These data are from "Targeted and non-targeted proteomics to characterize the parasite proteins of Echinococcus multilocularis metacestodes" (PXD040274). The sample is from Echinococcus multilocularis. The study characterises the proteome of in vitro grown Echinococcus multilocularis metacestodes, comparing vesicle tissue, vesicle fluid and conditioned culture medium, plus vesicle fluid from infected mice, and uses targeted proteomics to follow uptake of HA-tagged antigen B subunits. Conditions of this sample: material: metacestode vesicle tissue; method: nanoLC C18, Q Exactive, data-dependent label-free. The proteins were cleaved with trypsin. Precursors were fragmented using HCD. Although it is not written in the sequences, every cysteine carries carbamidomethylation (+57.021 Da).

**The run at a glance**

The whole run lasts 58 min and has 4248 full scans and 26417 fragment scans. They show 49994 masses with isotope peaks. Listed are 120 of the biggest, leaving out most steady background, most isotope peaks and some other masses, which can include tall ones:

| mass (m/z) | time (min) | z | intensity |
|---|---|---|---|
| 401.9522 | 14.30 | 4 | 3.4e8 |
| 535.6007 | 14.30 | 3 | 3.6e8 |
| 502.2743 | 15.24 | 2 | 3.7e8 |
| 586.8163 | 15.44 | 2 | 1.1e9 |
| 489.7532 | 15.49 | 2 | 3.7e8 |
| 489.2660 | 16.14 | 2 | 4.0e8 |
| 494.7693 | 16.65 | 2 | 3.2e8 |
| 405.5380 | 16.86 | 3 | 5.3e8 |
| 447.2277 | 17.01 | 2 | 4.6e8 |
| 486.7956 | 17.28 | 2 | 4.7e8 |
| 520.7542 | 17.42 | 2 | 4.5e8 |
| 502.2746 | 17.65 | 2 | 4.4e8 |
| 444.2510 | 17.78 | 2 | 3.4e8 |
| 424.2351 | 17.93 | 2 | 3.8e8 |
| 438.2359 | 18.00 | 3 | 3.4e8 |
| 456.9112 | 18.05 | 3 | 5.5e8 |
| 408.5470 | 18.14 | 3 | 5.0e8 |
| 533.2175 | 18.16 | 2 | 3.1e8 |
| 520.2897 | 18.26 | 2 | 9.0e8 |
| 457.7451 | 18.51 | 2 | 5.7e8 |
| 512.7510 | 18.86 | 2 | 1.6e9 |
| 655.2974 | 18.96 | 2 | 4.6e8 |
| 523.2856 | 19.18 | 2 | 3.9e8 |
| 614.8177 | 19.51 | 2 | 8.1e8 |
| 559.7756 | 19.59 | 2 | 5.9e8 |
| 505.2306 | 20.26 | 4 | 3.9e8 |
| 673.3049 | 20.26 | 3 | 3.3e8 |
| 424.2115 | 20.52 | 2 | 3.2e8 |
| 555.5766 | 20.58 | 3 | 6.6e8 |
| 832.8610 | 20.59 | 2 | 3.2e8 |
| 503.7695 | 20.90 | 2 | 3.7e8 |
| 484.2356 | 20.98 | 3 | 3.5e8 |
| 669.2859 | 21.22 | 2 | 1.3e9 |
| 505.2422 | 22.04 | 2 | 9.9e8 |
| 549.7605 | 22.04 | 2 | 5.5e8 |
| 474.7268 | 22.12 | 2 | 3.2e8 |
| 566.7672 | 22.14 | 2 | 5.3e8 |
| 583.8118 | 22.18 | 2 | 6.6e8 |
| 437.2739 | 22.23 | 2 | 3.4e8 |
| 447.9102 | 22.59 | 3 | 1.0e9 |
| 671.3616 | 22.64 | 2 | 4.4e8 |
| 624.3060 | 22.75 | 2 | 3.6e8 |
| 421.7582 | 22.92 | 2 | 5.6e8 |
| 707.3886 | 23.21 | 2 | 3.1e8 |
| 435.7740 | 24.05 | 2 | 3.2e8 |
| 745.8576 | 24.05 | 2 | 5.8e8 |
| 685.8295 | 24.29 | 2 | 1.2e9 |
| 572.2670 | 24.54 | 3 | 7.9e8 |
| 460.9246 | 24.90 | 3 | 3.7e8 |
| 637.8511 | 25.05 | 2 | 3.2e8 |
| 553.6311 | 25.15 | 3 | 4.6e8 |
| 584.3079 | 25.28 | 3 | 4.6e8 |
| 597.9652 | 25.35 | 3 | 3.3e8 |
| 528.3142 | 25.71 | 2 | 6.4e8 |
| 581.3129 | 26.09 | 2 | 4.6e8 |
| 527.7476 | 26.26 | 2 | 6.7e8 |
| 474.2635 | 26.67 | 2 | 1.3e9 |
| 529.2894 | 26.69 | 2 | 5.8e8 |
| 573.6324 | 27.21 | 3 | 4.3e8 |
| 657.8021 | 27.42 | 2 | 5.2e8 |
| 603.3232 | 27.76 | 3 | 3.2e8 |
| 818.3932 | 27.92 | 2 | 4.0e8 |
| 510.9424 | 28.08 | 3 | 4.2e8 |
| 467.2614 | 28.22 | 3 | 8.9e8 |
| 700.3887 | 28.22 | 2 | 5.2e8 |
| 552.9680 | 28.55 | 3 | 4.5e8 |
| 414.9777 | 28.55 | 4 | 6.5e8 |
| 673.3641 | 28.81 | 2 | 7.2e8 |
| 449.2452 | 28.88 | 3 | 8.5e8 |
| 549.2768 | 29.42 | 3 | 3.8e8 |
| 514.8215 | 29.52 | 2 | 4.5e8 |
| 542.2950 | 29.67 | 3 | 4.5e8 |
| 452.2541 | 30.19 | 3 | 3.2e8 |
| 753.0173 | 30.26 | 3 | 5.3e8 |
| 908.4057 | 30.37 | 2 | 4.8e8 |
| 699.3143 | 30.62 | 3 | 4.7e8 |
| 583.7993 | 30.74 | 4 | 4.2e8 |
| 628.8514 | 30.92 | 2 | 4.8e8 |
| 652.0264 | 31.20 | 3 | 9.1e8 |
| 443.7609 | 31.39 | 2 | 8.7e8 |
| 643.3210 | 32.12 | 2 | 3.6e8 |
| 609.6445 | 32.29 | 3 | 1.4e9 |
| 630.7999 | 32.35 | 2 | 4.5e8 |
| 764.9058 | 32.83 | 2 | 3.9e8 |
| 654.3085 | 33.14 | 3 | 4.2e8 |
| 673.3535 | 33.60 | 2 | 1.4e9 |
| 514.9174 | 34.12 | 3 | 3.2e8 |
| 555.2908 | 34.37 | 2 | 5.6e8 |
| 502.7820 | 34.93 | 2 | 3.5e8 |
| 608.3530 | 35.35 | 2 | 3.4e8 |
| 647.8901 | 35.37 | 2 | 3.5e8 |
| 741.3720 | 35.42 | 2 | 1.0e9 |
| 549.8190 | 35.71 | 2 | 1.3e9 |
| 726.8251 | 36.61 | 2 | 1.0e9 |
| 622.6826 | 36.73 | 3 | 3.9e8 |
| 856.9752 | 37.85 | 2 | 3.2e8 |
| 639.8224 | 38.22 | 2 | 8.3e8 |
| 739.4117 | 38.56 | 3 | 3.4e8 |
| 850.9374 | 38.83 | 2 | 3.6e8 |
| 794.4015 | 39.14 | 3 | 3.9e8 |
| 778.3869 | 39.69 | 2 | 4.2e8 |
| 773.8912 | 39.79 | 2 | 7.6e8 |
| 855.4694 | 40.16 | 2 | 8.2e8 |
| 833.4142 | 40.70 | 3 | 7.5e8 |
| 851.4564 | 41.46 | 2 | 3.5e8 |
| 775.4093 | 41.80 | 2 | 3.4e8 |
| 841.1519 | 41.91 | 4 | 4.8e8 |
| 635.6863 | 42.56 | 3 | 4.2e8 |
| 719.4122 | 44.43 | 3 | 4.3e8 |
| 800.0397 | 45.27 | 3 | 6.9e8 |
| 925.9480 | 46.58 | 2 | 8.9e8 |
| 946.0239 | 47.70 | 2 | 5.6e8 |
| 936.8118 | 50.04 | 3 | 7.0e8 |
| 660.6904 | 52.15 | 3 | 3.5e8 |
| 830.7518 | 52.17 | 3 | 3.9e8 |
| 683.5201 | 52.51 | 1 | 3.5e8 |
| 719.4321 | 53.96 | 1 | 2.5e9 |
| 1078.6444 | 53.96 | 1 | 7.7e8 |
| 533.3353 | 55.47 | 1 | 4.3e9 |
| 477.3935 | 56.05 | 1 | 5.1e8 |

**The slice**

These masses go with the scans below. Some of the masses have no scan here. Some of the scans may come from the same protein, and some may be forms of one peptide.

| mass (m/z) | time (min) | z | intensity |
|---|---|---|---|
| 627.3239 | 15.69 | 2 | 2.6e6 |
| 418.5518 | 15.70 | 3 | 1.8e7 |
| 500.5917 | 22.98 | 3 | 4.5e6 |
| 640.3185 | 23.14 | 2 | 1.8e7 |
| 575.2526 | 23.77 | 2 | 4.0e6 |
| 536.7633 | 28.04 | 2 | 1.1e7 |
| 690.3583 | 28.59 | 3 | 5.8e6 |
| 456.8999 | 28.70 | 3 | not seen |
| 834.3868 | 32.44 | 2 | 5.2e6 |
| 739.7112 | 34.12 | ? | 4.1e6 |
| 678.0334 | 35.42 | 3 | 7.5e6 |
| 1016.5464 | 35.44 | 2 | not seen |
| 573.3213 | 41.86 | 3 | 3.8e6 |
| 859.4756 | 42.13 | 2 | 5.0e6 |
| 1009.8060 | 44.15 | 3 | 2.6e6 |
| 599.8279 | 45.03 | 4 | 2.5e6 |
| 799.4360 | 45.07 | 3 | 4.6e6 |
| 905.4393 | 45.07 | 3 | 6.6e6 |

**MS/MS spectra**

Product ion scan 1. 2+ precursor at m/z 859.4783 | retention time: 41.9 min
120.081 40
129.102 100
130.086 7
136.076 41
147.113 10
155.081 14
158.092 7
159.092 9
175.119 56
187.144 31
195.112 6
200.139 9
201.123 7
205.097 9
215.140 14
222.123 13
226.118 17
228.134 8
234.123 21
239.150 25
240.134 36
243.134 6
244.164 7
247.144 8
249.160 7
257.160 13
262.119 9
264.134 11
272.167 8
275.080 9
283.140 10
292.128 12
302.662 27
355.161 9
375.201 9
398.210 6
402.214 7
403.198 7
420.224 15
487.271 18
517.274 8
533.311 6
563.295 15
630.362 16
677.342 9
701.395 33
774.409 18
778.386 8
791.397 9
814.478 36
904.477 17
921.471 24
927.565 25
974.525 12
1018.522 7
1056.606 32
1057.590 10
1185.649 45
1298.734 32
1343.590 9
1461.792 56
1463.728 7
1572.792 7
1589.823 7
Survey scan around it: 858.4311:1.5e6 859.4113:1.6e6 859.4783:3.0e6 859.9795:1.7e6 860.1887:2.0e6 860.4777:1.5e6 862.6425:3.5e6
Interpretation: KQYLEELLALNLDR - 99%
From: UDP-N-acetylglucosamine diphosphorylase (EmuJ_000774100, A0A068Y6L6)
Explained peaks:
175.119  y1+ +R
517.274  y4+ +NLD
630.362  y5+ +L
701.395  y6+ +A
814.478  y7+ +L
927.565  y8+ +L
1056.606  y9+ +E
1185.649  y10+ +E
1298.734  y11+ +L
1461.792  y12+ +Y
257.160  b2+ +KQ
420.224  b3+ +Y
533.311  b4+ +L
791.397  b6+ +EE
904.477  b7+ +L
158.092  y1-NH3+
239.150  b2-H2O+
240.134  b2-NH3+
402.214  b3-H2O+
403.198  b3-NH3+
200.139  internal LN-CO
215.140  internal LE-CO
228.134  internal LN
243.134  internal LE
264.134  internal QY-CO
292.128  internal QY
136.076  Y immonium

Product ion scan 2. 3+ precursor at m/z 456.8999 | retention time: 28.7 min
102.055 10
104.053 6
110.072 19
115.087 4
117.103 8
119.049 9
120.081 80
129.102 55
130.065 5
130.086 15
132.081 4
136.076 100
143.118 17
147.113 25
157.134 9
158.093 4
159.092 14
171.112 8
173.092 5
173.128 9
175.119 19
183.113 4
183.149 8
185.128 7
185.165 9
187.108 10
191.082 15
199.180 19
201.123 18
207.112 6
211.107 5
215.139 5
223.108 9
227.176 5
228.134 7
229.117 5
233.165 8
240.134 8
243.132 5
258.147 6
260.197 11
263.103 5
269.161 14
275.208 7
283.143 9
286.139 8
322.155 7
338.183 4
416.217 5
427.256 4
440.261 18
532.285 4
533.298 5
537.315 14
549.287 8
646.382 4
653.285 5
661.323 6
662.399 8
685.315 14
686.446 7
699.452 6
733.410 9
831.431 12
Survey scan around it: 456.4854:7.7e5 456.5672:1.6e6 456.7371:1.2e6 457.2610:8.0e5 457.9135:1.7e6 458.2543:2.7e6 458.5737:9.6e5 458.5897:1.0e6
Interpretation: YWDGLSLEEKK isolated at M+1 - 85%
From: UDP-N-acetylglucosamine diphosphorylase (EmuJ_000774100, A0A068Y6L6)
Explained peaks:
147.113  y1+ +K
275.208  y2+ +K
533.298  y4+ +EE
646.382  y5+ +L
733.410  y6+ +S
129.102  y1-H2O+
130.086  y1-NH3+
258.147  y4-H2O++
322.155  a2+
286.139  internal DGL
102.055  E immonium
136.076  Y immonium
159.092  W immonium

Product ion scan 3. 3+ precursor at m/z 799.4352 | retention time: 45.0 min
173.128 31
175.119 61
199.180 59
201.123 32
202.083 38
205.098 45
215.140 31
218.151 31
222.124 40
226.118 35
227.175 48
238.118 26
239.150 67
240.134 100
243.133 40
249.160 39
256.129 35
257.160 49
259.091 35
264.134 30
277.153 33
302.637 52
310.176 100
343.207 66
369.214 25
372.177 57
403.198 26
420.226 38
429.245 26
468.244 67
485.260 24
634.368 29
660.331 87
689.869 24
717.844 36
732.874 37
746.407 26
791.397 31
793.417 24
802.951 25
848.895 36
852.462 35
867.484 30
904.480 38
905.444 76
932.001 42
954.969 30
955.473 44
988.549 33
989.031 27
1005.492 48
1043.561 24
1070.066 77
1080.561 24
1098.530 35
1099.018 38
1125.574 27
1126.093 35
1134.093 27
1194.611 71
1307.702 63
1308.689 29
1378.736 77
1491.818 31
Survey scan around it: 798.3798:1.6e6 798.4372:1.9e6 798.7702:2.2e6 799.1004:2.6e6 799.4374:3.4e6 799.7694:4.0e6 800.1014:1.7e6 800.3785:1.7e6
Interpretation: KQYLEELLALNLDRIDSAYK isolated at M+1 - 99%
From: UDP-N-acetylglucosamine diphosphorylase (EmuJ_000774100, A0A068Y6L6)
Explained peaks:
310.176  y2+ +YK
468.244  y4+ +SA
852.462  y7+ +RID
1080.561  y9+ +LD
1194.611  y10+ +N
1307.702  y11+ +L
1378.736  y12+ +A
689.869  y12++
1491.818  y13+ +L
746.407  y13++
802.951  y14++ +L
867.484  y15++ +E
932.001  y16++ +E
988.549  y17++ +L
1070.066  y18++ +Y
1134.093  y19++ +Q
257.160  b2+ +KQ
420.226  b3+ +Y
791.397  b6+ +LEE
904.480  b7+ +L
1043.561  b18++
1125.574  y19-NH3++
239.150  b2-H2O+
240.134  b2-NH3+
403.198  b3-NH3+
793.417  prec-NH3+++
199.180  internal LL-CO
215.140  internal LE-CO
227.175  internal LL
243.133  internal LE
249.160  internal YL-CO
259.091  internal EE
277.153  internal YL
372.177  internal LEE
485.260  internal LEEL

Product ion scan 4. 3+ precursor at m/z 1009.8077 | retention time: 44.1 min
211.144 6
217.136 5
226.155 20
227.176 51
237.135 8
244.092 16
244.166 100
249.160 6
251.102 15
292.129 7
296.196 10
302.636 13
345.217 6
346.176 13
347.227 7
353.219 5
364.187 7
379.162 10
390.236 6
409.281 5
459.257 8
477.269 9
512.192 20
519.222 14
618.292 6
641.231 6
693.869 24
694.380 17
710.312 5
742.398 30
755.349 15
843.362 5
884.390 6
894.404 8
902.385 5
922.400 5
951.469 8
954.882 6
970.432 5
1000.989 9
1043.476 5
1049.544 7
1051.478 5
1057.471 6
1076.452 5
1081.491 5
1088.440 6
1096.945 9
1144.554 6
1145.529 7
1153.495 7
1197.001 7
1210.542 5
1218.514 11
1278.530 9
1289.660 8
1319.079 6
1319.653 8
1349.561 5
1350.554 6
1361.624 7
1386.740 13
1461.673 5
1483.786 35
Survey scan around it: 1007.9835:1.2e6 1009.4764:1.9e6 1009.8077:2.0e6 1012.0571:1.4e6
Interpretation: LLYSLGNICN[Deamidated]HFMTTDFLEHVCDPK isolated at M+2 - 70%; alternatively LLYSLGNICNHFMTTDFLEHVCDPK isolated at M+3 - 10%; alternatively LLYSLGN[Deamidated]ICNHFMTTDFLEHVCDPK isolated at M+2 - 5%
From: UDP-N-acetylglucosamine diphosphorylase (EmuJ_000774100, A0A068Y6L6)
Explained peaks (first sequence):
244.166  y2+ +PK
519.222  y4+ +CD
618.292  y5+ +V
755.349  y6+ +H
884.390  y7+ +E
1144.554  y9+ +FL
1461.673  y12+ +TTD
1076.452  y17++
1218.514  y20++ +GNI
227.176  b2+ +LL
390.236  b3+ +Y
477.269  b4+ +S
226.155  y2-H2O+
459.257  b4-H2O+
346.176  internal LYS-H2O
364.187  internal LYS
512.192  internal HVCD

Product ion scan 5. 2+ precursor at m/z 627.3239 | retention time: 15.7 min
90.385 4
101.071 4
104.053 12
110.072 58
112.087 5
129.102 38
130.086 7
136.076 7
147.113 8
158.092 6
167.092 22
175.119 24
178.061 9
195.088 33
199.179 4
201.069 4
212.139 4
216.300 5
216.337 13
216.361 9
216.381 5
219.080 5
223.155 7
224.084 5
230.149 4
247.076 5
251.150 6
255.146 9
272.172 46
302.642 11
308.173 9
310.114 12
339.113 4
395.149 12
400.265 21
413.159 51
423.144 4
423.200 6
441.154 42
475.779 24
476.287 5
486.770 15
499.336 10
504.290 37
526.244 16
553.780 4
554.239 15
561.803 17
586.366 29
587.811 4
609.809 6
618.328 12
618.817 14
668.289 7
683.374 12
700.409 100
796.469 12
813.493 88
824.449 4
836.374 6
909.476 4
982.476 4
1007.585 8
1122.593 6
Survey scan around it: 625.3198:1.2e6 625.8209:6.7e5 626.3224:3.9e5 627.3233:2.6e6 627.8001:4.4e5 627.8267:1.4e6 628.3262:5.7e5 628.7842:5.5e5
Interpretation: MDGHLNSVKPR - 99%
From: UDP-N-acetylglucosamine diphosphorylase (EmuJ_000774100, A0A068Y6L6)
Explained peaks:
175.119  y1+ +R
272.172  y2+ +P
400.265  y3+ +K
499.336  y4+ +V
586.366  y5+ +S
700.409  y6+ +N
813.493  y7+ +L
475.779  y8++ +H
504.290  y9++ +G
1122.593  y10+ +D
561.803  y10++
247.076  b2+ +MD
441.154  b4+ +GH
554.239  b5+ +L
982.476  b9+
158.092  y1-NH3+
255.146  y2-NH3+
796.469  y7-NH3+
423.144  b4-H2O+
836.374  b8-H2O+
219.080  a2+
413.159  a4+
526.244  a5+
618.817  prec-NH3++
167.092  internal GH-CO
195.088  internal GH
223.155  internal HL-CO
251.150  internal HL
308.173  internal GHL
310.114  internal DGH
423.200  internal DGHL
104.053  M immonium
110.072  H immonium
112.087  R-NH3 immonium

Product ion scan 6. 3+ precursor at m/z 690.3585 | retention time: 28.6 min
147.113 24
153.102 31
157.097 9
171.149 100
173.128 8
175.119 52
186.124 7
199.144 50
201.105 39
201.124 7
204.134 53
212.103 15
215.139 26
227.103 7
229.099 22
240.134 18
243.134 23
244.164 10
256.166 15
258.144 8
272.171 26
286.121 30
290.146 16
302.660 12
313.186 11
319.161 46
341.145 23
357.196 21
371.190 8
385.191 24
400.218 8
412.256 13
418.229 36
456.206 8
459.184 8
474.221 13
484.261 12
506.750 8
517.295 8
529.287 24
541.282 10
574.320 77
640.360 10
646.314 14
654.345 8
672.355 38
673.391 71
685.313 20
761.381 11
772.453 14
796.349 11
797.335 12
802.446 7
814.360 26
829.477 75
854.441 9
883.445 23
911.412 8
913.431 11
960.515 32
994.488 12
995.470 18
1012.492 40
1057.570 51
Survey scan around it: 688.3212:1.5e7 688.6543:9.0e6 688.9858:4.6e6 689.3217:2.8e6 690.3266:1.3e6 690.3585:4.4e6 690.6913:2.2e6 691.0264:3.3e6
Interpretation: VVEKTDPNEPMGVVGVVDGK - 99%
From: UDP-N-acetylglucosamine diphosphorylase (EmuJ_000774100, A0A068Y6L6)
Explained peaks:
147.113  y1+ +K
204.134  y2+ +G
319.161  y3+ +D
418.229  y4+ +V
517.295  y5+ +V
574.320  y6+ +G
673.391  y7+ +V
772.453  y8+ +V
829.477  y9+ +G
960.515  y10+ +M
1057.570  y11+ +P
529.287  y11++
199.144  b2+ +VV
672.355  b6+
883.445  b8+ +PN
1012.492  b9+ +E
506.750  b9++
186.124  y2-H2O+
400.218  y4-H2O+
201.105  y4-NH3++
654.345  b6-H2O+
994.488  b9-H2O+
995.470  b9-NH3+
171.149  a2+
157.097  internal GV
212.103  internal PN
227.103  internal EP
229.099  internal PM
240.134  internal EK-H2O
256.166  internal GVV
258.144  internal EK
286.121  internal PMG
313.186  internal GVVG
341.145  internal PNE
371.190  internal GVVD
385.191  internal PMGV
474.221  internal EKTD
484.261  internal PMGVV
541.282  internal PMGVVG

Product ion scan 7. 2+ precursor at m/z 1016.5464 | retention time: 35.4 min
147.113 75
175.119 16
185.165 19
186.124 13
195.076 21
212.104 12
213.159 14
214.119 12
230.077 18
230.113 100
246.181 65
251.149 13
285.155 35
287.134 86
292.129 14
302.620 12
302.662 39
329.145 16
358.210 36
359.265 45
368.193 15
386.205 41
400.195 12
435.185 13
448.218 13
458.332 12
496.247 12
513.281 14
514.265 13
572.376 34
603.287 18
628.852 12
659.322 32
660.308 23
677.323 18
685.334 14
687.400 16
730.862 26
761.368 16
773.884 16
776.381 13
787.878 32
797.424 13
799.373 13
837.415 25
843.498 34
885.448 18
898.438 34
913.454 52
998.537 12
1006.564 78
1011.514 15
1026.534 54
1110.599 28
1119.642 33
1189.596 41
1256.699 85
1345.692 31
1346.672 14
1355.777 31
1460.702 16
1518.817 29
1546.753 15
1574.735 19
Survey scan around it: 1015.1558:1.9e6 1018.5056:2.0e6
Interpretation: TQGVQYVHIYGVDNVLVK - 99%
From: UDP-N-acetylglucosamine diphosphorylase (EmuJ_000774100, A0A068Y6L6)
Explained peaks:
147.113  y1+ +K
246.181  y2+ +V
359.265  y3+ +L
458.332  y4+ +V
572.376  y5+ +N
687.400  y6+ +D
843.498  y8+ +GV
1006.564  y9+ +Y
1119.642  y10+ +I
1256.699  y11+ +H
628.852  y11++
1355.777  y12+ +V
1518.817  y13+ +Y
230.113  b2+ +TQ
287.134  b3+ +G
386.205  b4+ +V
514.265  b5+ +Q
677.323  b6+ +Y
776.381  b7+ +V
913.454  b8+ +H
1026.534  b9+ +I
1189.596  b10+ +Y
1345.692  b12+ +GV
1460.702  b13+ +D
730.862  b13++
1574.735  b14+ +N
787.878  b14++
837.415  b15++ +V
212.104  b2-H2O+
368.193  b4-H2O+
496.247  b5-H2O+
659.322  b6-H2O+
660.308  b6-NH3+
885.448  b16-NH3++
358.210  a4+
998.537  a9+
1546.753  a14+
185.165  internal VL-CO
186.124  internal NV-CO
213.159  internal VL
214.119  internal NV
230.077  internal DN
251.149  internal HI
285.155  internal QGV
292.129  internal QY
329.145  internal VDN
400.195  internal YVH
435.185  internal YGVD
448.218  internal GVQY
513.281  internal YVHI

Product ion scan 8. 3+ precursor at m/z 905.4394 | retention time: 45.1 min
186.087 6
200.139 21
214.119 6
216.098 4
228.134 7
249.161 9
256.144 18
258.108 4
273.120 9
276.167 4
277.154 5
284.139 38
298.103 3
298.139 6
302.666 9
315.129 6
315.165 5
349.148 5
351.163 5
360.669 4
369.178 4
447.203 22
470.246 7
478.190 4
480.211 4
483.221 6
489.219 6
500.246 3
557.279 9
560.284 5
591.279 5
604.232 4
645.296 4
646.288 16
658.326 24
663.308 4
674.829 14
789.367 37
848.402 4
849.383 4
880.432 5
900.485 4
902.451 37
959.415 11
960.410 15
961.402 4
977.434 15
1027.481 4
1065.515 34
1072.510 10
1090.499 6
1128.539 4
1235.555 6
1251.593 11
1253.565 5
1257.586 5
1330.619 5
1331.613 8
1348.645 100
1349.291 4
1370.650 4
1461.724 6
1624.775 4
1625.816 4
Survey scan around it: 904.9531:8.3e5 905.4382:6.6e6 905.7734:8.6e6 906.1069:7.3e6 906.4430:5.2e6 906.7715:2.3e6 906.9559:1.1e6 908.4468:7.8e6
Interpretation: QVSANYGQEIYIPWYIMTSGHTR - 99%
From: UDP-N-acetylglucosamine diphosphorylase (EmuJ_000774100, A0A068Y6L6)
Explained peaks:
276.167  y2+ +TR
470.246  y4+ +GH
557.279  y5+ +S
658.326  y6+ +T
789.367  y7+ +M
902.451  y8+ +I
1065.515  y9+ +Y
1251.593  y10+ +W
1348.645  y11+ +P
674.829  y11++
1461.724  y12+ +I
228.134  b2+ +QV
315.165  b3+ +S
500.246  b5+ +AN
663.308  b6+ +Y
977.434  b9+ +GQE
1331.613  y11-NH3+
298.139  b3-NH3+
369.178  b4-NH3+
483.221  b5-NH3+
645.296  b6-H2O+
646.288  b6-NH3+
959.415  b9-H2O+
960.410  b9-NH3+
1072.510  b10-H2O+
200.139  a2+
186.087  internal AN
249.161  internal IY-CO
256.144  internal PW-CO
258.108  internal QE
273.120  internal SAN
277.154  internal IY
284.139  internal PW
315.129  internal GQE
349.148  internal ANY
447.203  internal PWY
478.190  internal YGQE
560.284  internal YIPW

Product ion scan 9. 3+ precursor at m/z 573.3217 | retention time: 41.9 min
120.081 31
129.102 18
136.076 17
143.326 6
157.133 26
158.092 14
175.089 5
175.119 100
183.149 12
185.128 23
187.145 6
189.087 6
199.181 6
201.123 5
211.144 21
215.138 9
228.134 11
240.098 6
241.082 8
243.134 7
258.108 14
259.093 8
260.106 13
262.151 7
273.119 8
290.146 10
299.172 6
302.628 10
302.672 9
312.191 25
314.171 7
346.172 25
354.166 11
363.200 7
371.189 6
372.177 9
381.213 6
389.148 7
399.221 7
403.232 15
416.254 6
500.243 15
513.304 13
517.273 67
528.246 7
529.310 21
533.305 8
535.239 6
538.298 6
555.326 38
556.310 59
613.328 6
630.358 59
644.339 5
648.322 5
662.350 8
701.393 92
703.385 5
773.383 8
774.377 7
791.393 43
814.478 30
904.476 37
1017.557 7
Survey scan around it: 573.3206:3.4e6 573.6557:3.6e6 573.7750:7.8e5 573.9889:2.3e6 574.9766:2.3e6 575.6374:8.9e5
The same neutral mass as scan 1, at another charge and at about the same time. Recurring here: that scan's b4+, b6+, b7+, y1+, y4+, y5+, y6+ and y7+.
Interpretation: KQYLEELLALNLDR - 99%
From: UDP-N-acetylglucosamine diphosphorylase (EmuJ_000774100, A0A068Y6L6)
Explained peaks:
175.119  y1+ +R
290.146  y2+ +D
403.232  y3+ +L
517.273  y4+ +N
630.358  y5+ +L
701.393  y6+ +A
814.478  y7+ +L
533.305  b4+
662.350  b5+ +E
791.393  b6+ +E
904.476  b7+ +L
1017.557  b8+ +L
158.092  y1-NH3+
273.119  y2-NH3+
500.243  y4-NH3+
613.328  y5-NH3+
120.081  b2-H2O++
644.339  b5-H2O+
773.383  b6-H2O+
157.133  internal LA-CO
185.128  internal LA
215.138  internal LE-CO
228.134  internal LN
241.082  internal EE-H2O
243.134  internal LE
259.093  internal EE
299.172  internal ALN
354.166  internal LEE-H2O
372.177  internal LEE
535.239  internal YLEE
136.076  Y immonium

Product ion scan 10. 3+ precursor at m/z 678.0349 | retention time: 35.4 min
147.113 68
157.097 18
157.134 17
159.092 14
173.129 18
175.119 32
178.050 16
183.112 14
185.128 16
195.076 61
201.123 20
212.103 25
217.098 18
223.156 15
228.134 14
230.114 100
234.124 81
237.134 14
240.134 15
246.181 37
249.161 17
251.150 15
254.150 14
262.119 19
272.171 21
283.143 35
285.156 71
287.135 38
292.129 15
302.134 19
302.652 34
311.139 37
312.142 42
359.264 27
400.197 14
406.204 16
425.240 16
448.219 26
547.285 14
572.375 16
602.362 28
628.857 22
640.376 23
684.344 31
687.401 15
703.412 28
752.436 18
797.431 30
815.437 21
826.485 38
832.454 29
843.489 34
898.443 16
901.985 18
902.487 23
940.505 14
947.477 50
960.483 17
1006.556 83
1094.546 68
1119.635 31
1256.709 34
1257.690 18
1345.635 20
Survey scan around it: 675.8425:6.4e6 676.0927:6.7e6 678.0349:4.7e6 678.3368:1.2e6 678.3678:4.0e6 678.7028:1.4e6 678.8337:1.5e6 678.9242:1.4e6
The same neutral mass as scan 7, at another charge and at about the same time. Shared peaks include that scan's y3+, y5+, y6+, y8+, y9+, y10+, y11+ and y11++.
Interpretation: TQGVQYVHIYGVDNVLVK - 99%
From: UDP-N-acetylglucosamine diphosphorylase (EmuJ_000774100, A0A068Y6L6)
Explained peaks:
147.113  y1+ +K
246.181  y2+ +V
359.264  y3+ +L
572.375  y5+ +NV
687.401  y6+ +D
843.489  y8+ +GV
1006.556  y9+ +Y
1119.635  y10+ +I
1256.709  y11+ +H
628.857  y11++
901.985  y16++
230.114  b2+ +TQ
287.135  b3+ +G
815.437  y14-NH3++
212.103  b2-H2O+
448.219  b8-H2O++
285.156  internal QGV
400.197  internal YVH
902.487  y16++ M+1

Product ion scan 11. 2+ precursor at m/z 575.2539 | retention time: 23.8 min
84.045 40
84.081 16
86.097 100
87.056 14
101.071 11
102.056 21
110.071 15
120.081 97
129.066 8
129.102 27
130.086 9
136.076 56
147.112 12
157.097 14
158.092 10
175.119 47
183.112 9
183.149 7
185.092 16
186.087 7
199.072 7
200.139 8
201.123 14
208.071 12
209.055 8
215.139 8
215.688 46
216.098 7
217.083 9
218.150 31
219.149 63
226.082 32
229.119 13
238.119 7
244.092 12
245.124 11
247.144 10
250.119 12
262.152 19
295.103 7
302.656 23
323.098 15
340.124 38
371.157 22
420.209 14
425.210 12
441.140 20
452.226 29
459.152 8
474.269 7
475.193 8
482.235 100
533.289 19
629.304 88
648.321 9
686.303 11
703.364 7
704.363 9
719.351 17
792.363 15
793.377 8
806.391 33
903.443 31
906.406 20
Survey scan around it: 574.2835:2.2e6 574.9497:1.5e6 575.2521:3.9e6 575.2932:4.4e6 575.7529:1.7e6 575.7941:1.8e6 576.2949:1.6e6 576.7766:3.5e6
Interpretation: ENNYFGYSR - 99%
From: UDP-N-acetylglucosamine diphosphorylase (EmuJ_000774100, A0A068Y6L6)
Explained peaks:
175.119  y1+ +R
262.152  y2+ +S
425.210  y3+ +Y
482.235  y4+ +G
629.304  y5+ +F
792.363  y6+ +Y
906.406  y7+ +N
244.092  b2+ +EN
158.092  y1-NH3+
245.124  y2-NH3+
226.082  b2-H2O+
340.124  b3-H2O+
102.056  a1+
216.098  a2+
84.045  E-H2O immonium
87.056  N immonium
120.081  F immonium
136.076  Y immonium
Likely co-fragmented peptide: FVPSADISDAK (2+), giving y1+ 147.112, y2+ 218.150, b2+ 247.144, y4+ 420.209, y5+ 533.289, y6+ 648.321, y7+ 719.351, y8+ 806.391, y9+ 903.443

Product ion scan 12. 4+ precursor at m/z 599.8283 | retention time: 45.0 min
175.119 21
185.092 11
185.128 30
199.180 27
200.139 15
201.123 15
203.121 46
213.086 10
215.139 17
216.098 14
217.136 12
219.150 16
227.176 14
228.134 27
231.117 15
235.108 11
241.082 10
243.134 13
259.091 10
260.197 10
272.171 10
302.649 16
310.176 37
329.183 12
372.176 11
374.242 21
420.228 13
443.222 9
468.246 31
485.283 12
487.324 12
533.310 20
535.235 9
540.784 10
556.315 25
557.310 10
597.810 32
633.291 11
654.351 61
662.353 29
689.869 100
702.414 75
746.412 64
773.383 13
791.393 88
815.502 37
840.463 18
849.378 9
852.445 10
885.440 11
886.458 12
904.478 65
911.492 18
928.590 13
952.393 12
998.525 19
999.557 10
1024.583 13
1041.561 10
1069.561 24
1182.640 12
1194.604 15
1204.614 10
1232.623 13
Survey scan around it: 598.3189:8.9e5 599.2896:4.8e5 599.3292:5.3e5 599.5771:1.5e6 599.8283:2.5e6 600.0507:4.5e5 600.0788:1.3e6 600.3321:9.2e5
Interpretation: KQYLEELLALNLDRIDSAYK isolated at M+1 - 99%
From: UDP-N-acetylglucosamine diphosphorylase (EmuJ_000774100, A0A068Y6L6)
Explained peaks:
310.176  y2+ +YK
468.246  y4+ +SA
540.784  y9++
1194.604  y10+ +N
597.810  y10++
654.351  y11++ +L
689.869  y12++ +A
746.412  y13++ +L
420.228  b3+ +KQY
533.310  b4+ +L
662.353  b5+ +E
791.393  b6+ +E
904.478  b7+ +L
773.383  b6-H2O+
886.458  b7-H2O+
999.557  b8-H2O+
185.128  internal LA
199.180  internal LL-CO
200.139  internal LN-CO
215.139  internal LE-CO
227.176  internal LL
228.134  internal LN
235.108  internal AY
241.082  internal EE-H2O
243.134  internal LE
259.091  internal EE
372.176  internal LEE

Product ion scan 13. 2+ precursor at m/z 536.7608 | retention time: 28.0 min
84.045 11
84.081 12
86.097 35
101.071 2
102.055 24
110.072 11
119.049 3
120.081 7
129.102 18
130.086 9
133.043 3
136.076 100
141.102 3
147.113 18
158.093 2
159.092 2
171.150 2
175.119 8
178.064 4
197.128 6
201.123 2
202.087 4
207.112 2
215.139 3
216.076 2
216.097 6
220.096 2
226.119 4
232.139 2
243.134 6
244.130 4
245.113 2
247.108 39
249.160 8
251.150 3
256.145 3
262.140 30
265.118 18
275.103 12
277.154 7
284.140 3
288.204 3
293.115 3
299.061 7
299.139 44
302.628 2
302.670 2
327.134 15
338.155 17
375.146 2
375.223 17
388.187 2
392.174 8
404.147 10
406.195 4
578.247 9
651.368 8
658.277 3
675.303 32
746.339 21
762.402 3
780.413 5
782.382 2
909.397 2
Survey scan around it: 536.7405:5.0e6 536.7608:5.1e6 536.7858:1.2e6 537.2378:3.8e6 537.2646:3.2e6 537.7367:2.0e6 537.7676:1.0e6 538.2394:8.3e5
Interpretation: EYELYLDK - 90%
From: UDP-N-acetylglucosamine diphosphorylase (EmuJ_000774100, A0A068Y6L6)
Explained peaks:
147.113  y1+ +K
262.140  y2+ +D
375.223  y3+ +L
651.368  y5+ +LY
780.413  y6+ +E
293.115  b2+ +EY
129.102  y1-H2O+
130.086  y1-NH3+
244.130  y2-H2O+
245.113  y2-NH3+
762.402  y6-H2O+
275.103  b2-H2O+
404.147  b3-H2O+
102.055  a1+
265.118  a2+
215.139  internal EL-CO
243.134  internal EL
249.160  internal LY-CO
277.154  internal LY
388.187  internal YEL-H2O
406.195  internal YEL
84.045  E-H2O immonium
84.081  K-NH3 immonium
86.097  L/I immonium
136.076  Y immonium
Likely co-fragmented peptide: YYAPWCGR (2+), giving y1+ 175.119, y2+ 232.139, b2+ 327.134, y3+ 392.174, y4+ 578.247, y5+ 675.303, y6+ 746.339, y7+ 909.397

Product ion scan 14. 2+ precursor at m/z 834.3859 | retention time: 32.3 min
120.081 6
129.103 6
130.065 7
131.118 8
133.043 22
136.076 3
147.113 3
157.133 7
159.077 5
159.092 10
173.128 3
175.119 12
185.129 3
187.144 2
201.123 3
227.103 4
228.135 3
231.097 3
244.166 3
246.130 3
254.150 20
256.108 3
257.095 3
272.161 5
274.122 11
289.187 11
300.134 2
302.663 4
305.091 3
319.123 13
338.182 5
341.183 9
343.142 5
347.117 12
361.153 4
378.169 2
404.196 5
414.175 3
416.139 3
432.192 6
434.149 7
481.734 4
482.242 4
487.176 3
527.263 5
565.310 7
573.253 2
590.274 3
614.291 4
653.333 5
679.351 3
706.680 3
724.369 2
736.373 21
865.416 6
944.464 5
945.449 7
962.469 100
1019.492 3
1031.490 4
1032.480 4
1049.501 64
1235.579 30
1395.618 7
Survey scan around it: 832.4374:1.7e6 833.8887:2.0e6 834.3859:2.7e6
Interpretation: ASLCWSPEGNGGLYR isolated at M+1 - 99%
From: UDP-N-acetylglucosamine diphosphorylase (EmuJ_000774100, A0A068Y6L6)
Explained peaks:
175.119  y1+ +R
338.182  y2+ +Y
565.310  y5+ +GGL
679.351  y6+ +N
736.373  y7+ +G
865.416  y8+ +E
962.469  y9+ +P
481.734  y9++
1049.501  y10+ +S
1235.579  y11+ +W
1395.618  y12+ +C
159.077  b2+ +AS
272.161  b3+ +L
432.192  b4+ +C
944.464  y9-H2O+
945.449  y9-NH3+
1031.490  y10-H2O+
1032.480  y10-NH3+
254.150  b3-H2O+
244.166  a3+
404.196  a4+
173.128  internal SL-CO
201.123  internal SL
227.103  internal PE
228.135  internal GGL
274.122  internal LC
319.123  internal CW-CO
343.142  internal SLC-H2O
347.117  internal CW
361.153  internal SLC
416.139  internal CWS-H2O
434.149  internal CWS
133.043  C(cam) immonium
136.076  Y immonium
159.092  W immonium

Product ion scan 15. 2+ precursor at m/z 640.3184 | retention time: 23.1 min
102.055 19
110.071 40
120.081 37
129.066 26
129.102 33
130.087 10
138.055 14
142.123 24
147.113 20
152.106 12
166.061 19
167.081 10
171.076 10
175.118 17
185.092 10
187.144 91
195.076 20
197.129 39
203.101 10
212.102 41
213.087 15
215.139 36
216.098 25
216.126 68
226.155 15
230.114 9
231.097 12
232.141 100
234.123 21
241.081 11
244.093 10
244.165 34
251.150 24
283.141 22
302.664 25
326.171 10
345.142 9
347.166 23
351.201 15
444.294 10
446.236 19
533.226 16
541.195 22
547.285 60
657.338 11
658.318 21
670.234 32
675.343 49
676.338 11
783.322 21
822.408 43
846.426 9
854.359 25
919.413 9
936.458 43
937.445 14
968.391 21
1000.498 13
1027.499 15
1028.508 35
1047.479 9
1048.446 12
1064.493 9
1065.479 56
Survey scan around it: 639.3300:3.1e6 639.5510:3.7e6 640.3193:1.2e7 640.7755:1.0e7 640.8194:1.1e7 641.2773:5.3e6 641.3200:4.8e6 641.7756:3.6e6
Interpretation: LTENFQTVDGR - 99%
From: UDP-N-acetylglucosamine diphosphorylase (EmuJ_000774100, A0A068Y6L6)
Explained peaks:
175.118  y1+ +R
232.141  y2+ +G
347.166  y3+ +D
446.236  y4+ +V
547.285  y5+ +T
675.343  y6+ +Q
822.408  y7+ +F
936.458  y8+ +N
1065.479  y9+ +E
215.139  b2+ +LT
657.338  y6-H2O+
658.318  y6-NH3+
919.413  y8-NH3+
1047.479  y9-H2O+
197.129  b2-H2O+
326.171  b3-H2O+
187.144  a2+
203.101  internal TE-CO
212.102  internal QT-H2O
213.087  internal TE-H2O
216.098  internal EN-CO
230.114  internal QT
231.097  internal TE
244.093  internal EN
345.142  internal TEN
102.055  E immonium
120.081  F immonium

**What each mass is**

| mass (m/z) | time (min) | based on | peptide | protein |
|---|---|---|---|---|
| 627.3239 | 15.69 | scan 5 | MDGHLNSVKPR | UDP-N-acetylglucosamine diphosphorylase (A0A068Y6L6) |
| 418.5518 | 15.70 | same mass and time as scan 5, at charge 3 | MDGHLNSVKPR | UDP-N-acetylglucosamine diphosphorylase (A0A068Y6L6) |
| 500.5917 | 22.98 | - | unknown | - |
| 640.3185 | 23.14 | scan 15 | LTENFQTVDGR | UDP-N-acetylglucosamine diphosphorylase (A0A068Y6L6) |
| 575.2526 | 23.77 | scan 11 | ENNYFGYSR | UDP-N-acetylglucosamine diphosphorylase (A0A068Y6L6) |
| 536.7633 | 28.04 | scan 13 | EYELYLDK | UDP-N-acetylglucosamine diphosphorylase (A0A068Y6L6) |
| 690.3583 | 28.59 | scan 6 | VVEKTDPNEPMGVVGVVDGK | UDP-N-acetylglucosamine diphosphorylase (A0A068Y6L6) |
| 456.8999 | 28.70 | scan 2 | YWDGLSLEEKK isolated at M+1 | UDP-N-acetylglucosamine diphosphorylase (A0A068Y6L6) |
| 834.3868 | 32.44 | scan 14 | ASLCWSPEGNGGLYR isolated at M+1 | UDP-N-acetylglucosamine diphosphorylase (A0A068Y6L6) |
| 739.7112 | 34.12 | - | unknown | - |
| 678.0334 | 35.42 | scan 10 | TQGVQYVHIYGVDNVLVK | UDP-N-acetylglucosamine diphosphorylase (A0A068Y6L6) |
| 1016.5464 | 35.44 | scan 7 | TQGVQYVHIYGVDNVLVK | UDP-N-acetylglucosamine diphosphorylase (A0A068Y6L6) |
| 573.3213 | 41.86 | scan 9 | KQYLEELLALNLDR | UDP-N-acetylglucosamine diphosphorylase (A0A068Y6L6) |
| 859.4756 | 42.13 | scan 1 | KQYLEELLALNLDR | UDP-N-acetylglucosamine diphosphorylase (A0A068Y6L6) |
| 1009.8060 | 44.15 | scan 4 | LLYSLGNICN[Deamidated]HFMTTDFLEHVCDPK isolated at M+2 (uncertain) | UDP-N-acetylglucosamine diphosphorylase (A0A068Y6L6) |
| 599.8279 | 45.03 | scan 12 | KQYLEELLALNLDRIDSAYK isolated at M+1 | UDP-N-acetylglucosamine diphosphorylase (A0A068Y6L6) |
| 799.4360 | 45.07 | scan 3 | KQYLEELLALNLDRIDSAYK isolated at M+1 | UDP-N-acetylglucosamine diphosphorylase (A0A068Y6L6) |
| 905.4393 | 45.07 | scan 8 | QVSANYGQEIYIPWYIMTSGHTR | UDP-N-acetylglucosamine diphosphorylase (A0A068Y6L6) |

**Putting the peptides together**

- Scans 1, 2, 3, 4, 5, 6, 7, 8, 9, 10, 11, 12, 13, 14 and 15: 12 peptides of UDP-N-acetylglucosamine diphosphorylase (EmuJ_000774100, A0A068Y6L6). These scans cover residues 23-63, 85-92, 148-170, 179-187, 213-227, 240-257, 278-297 and 329-364 of its 553 residues.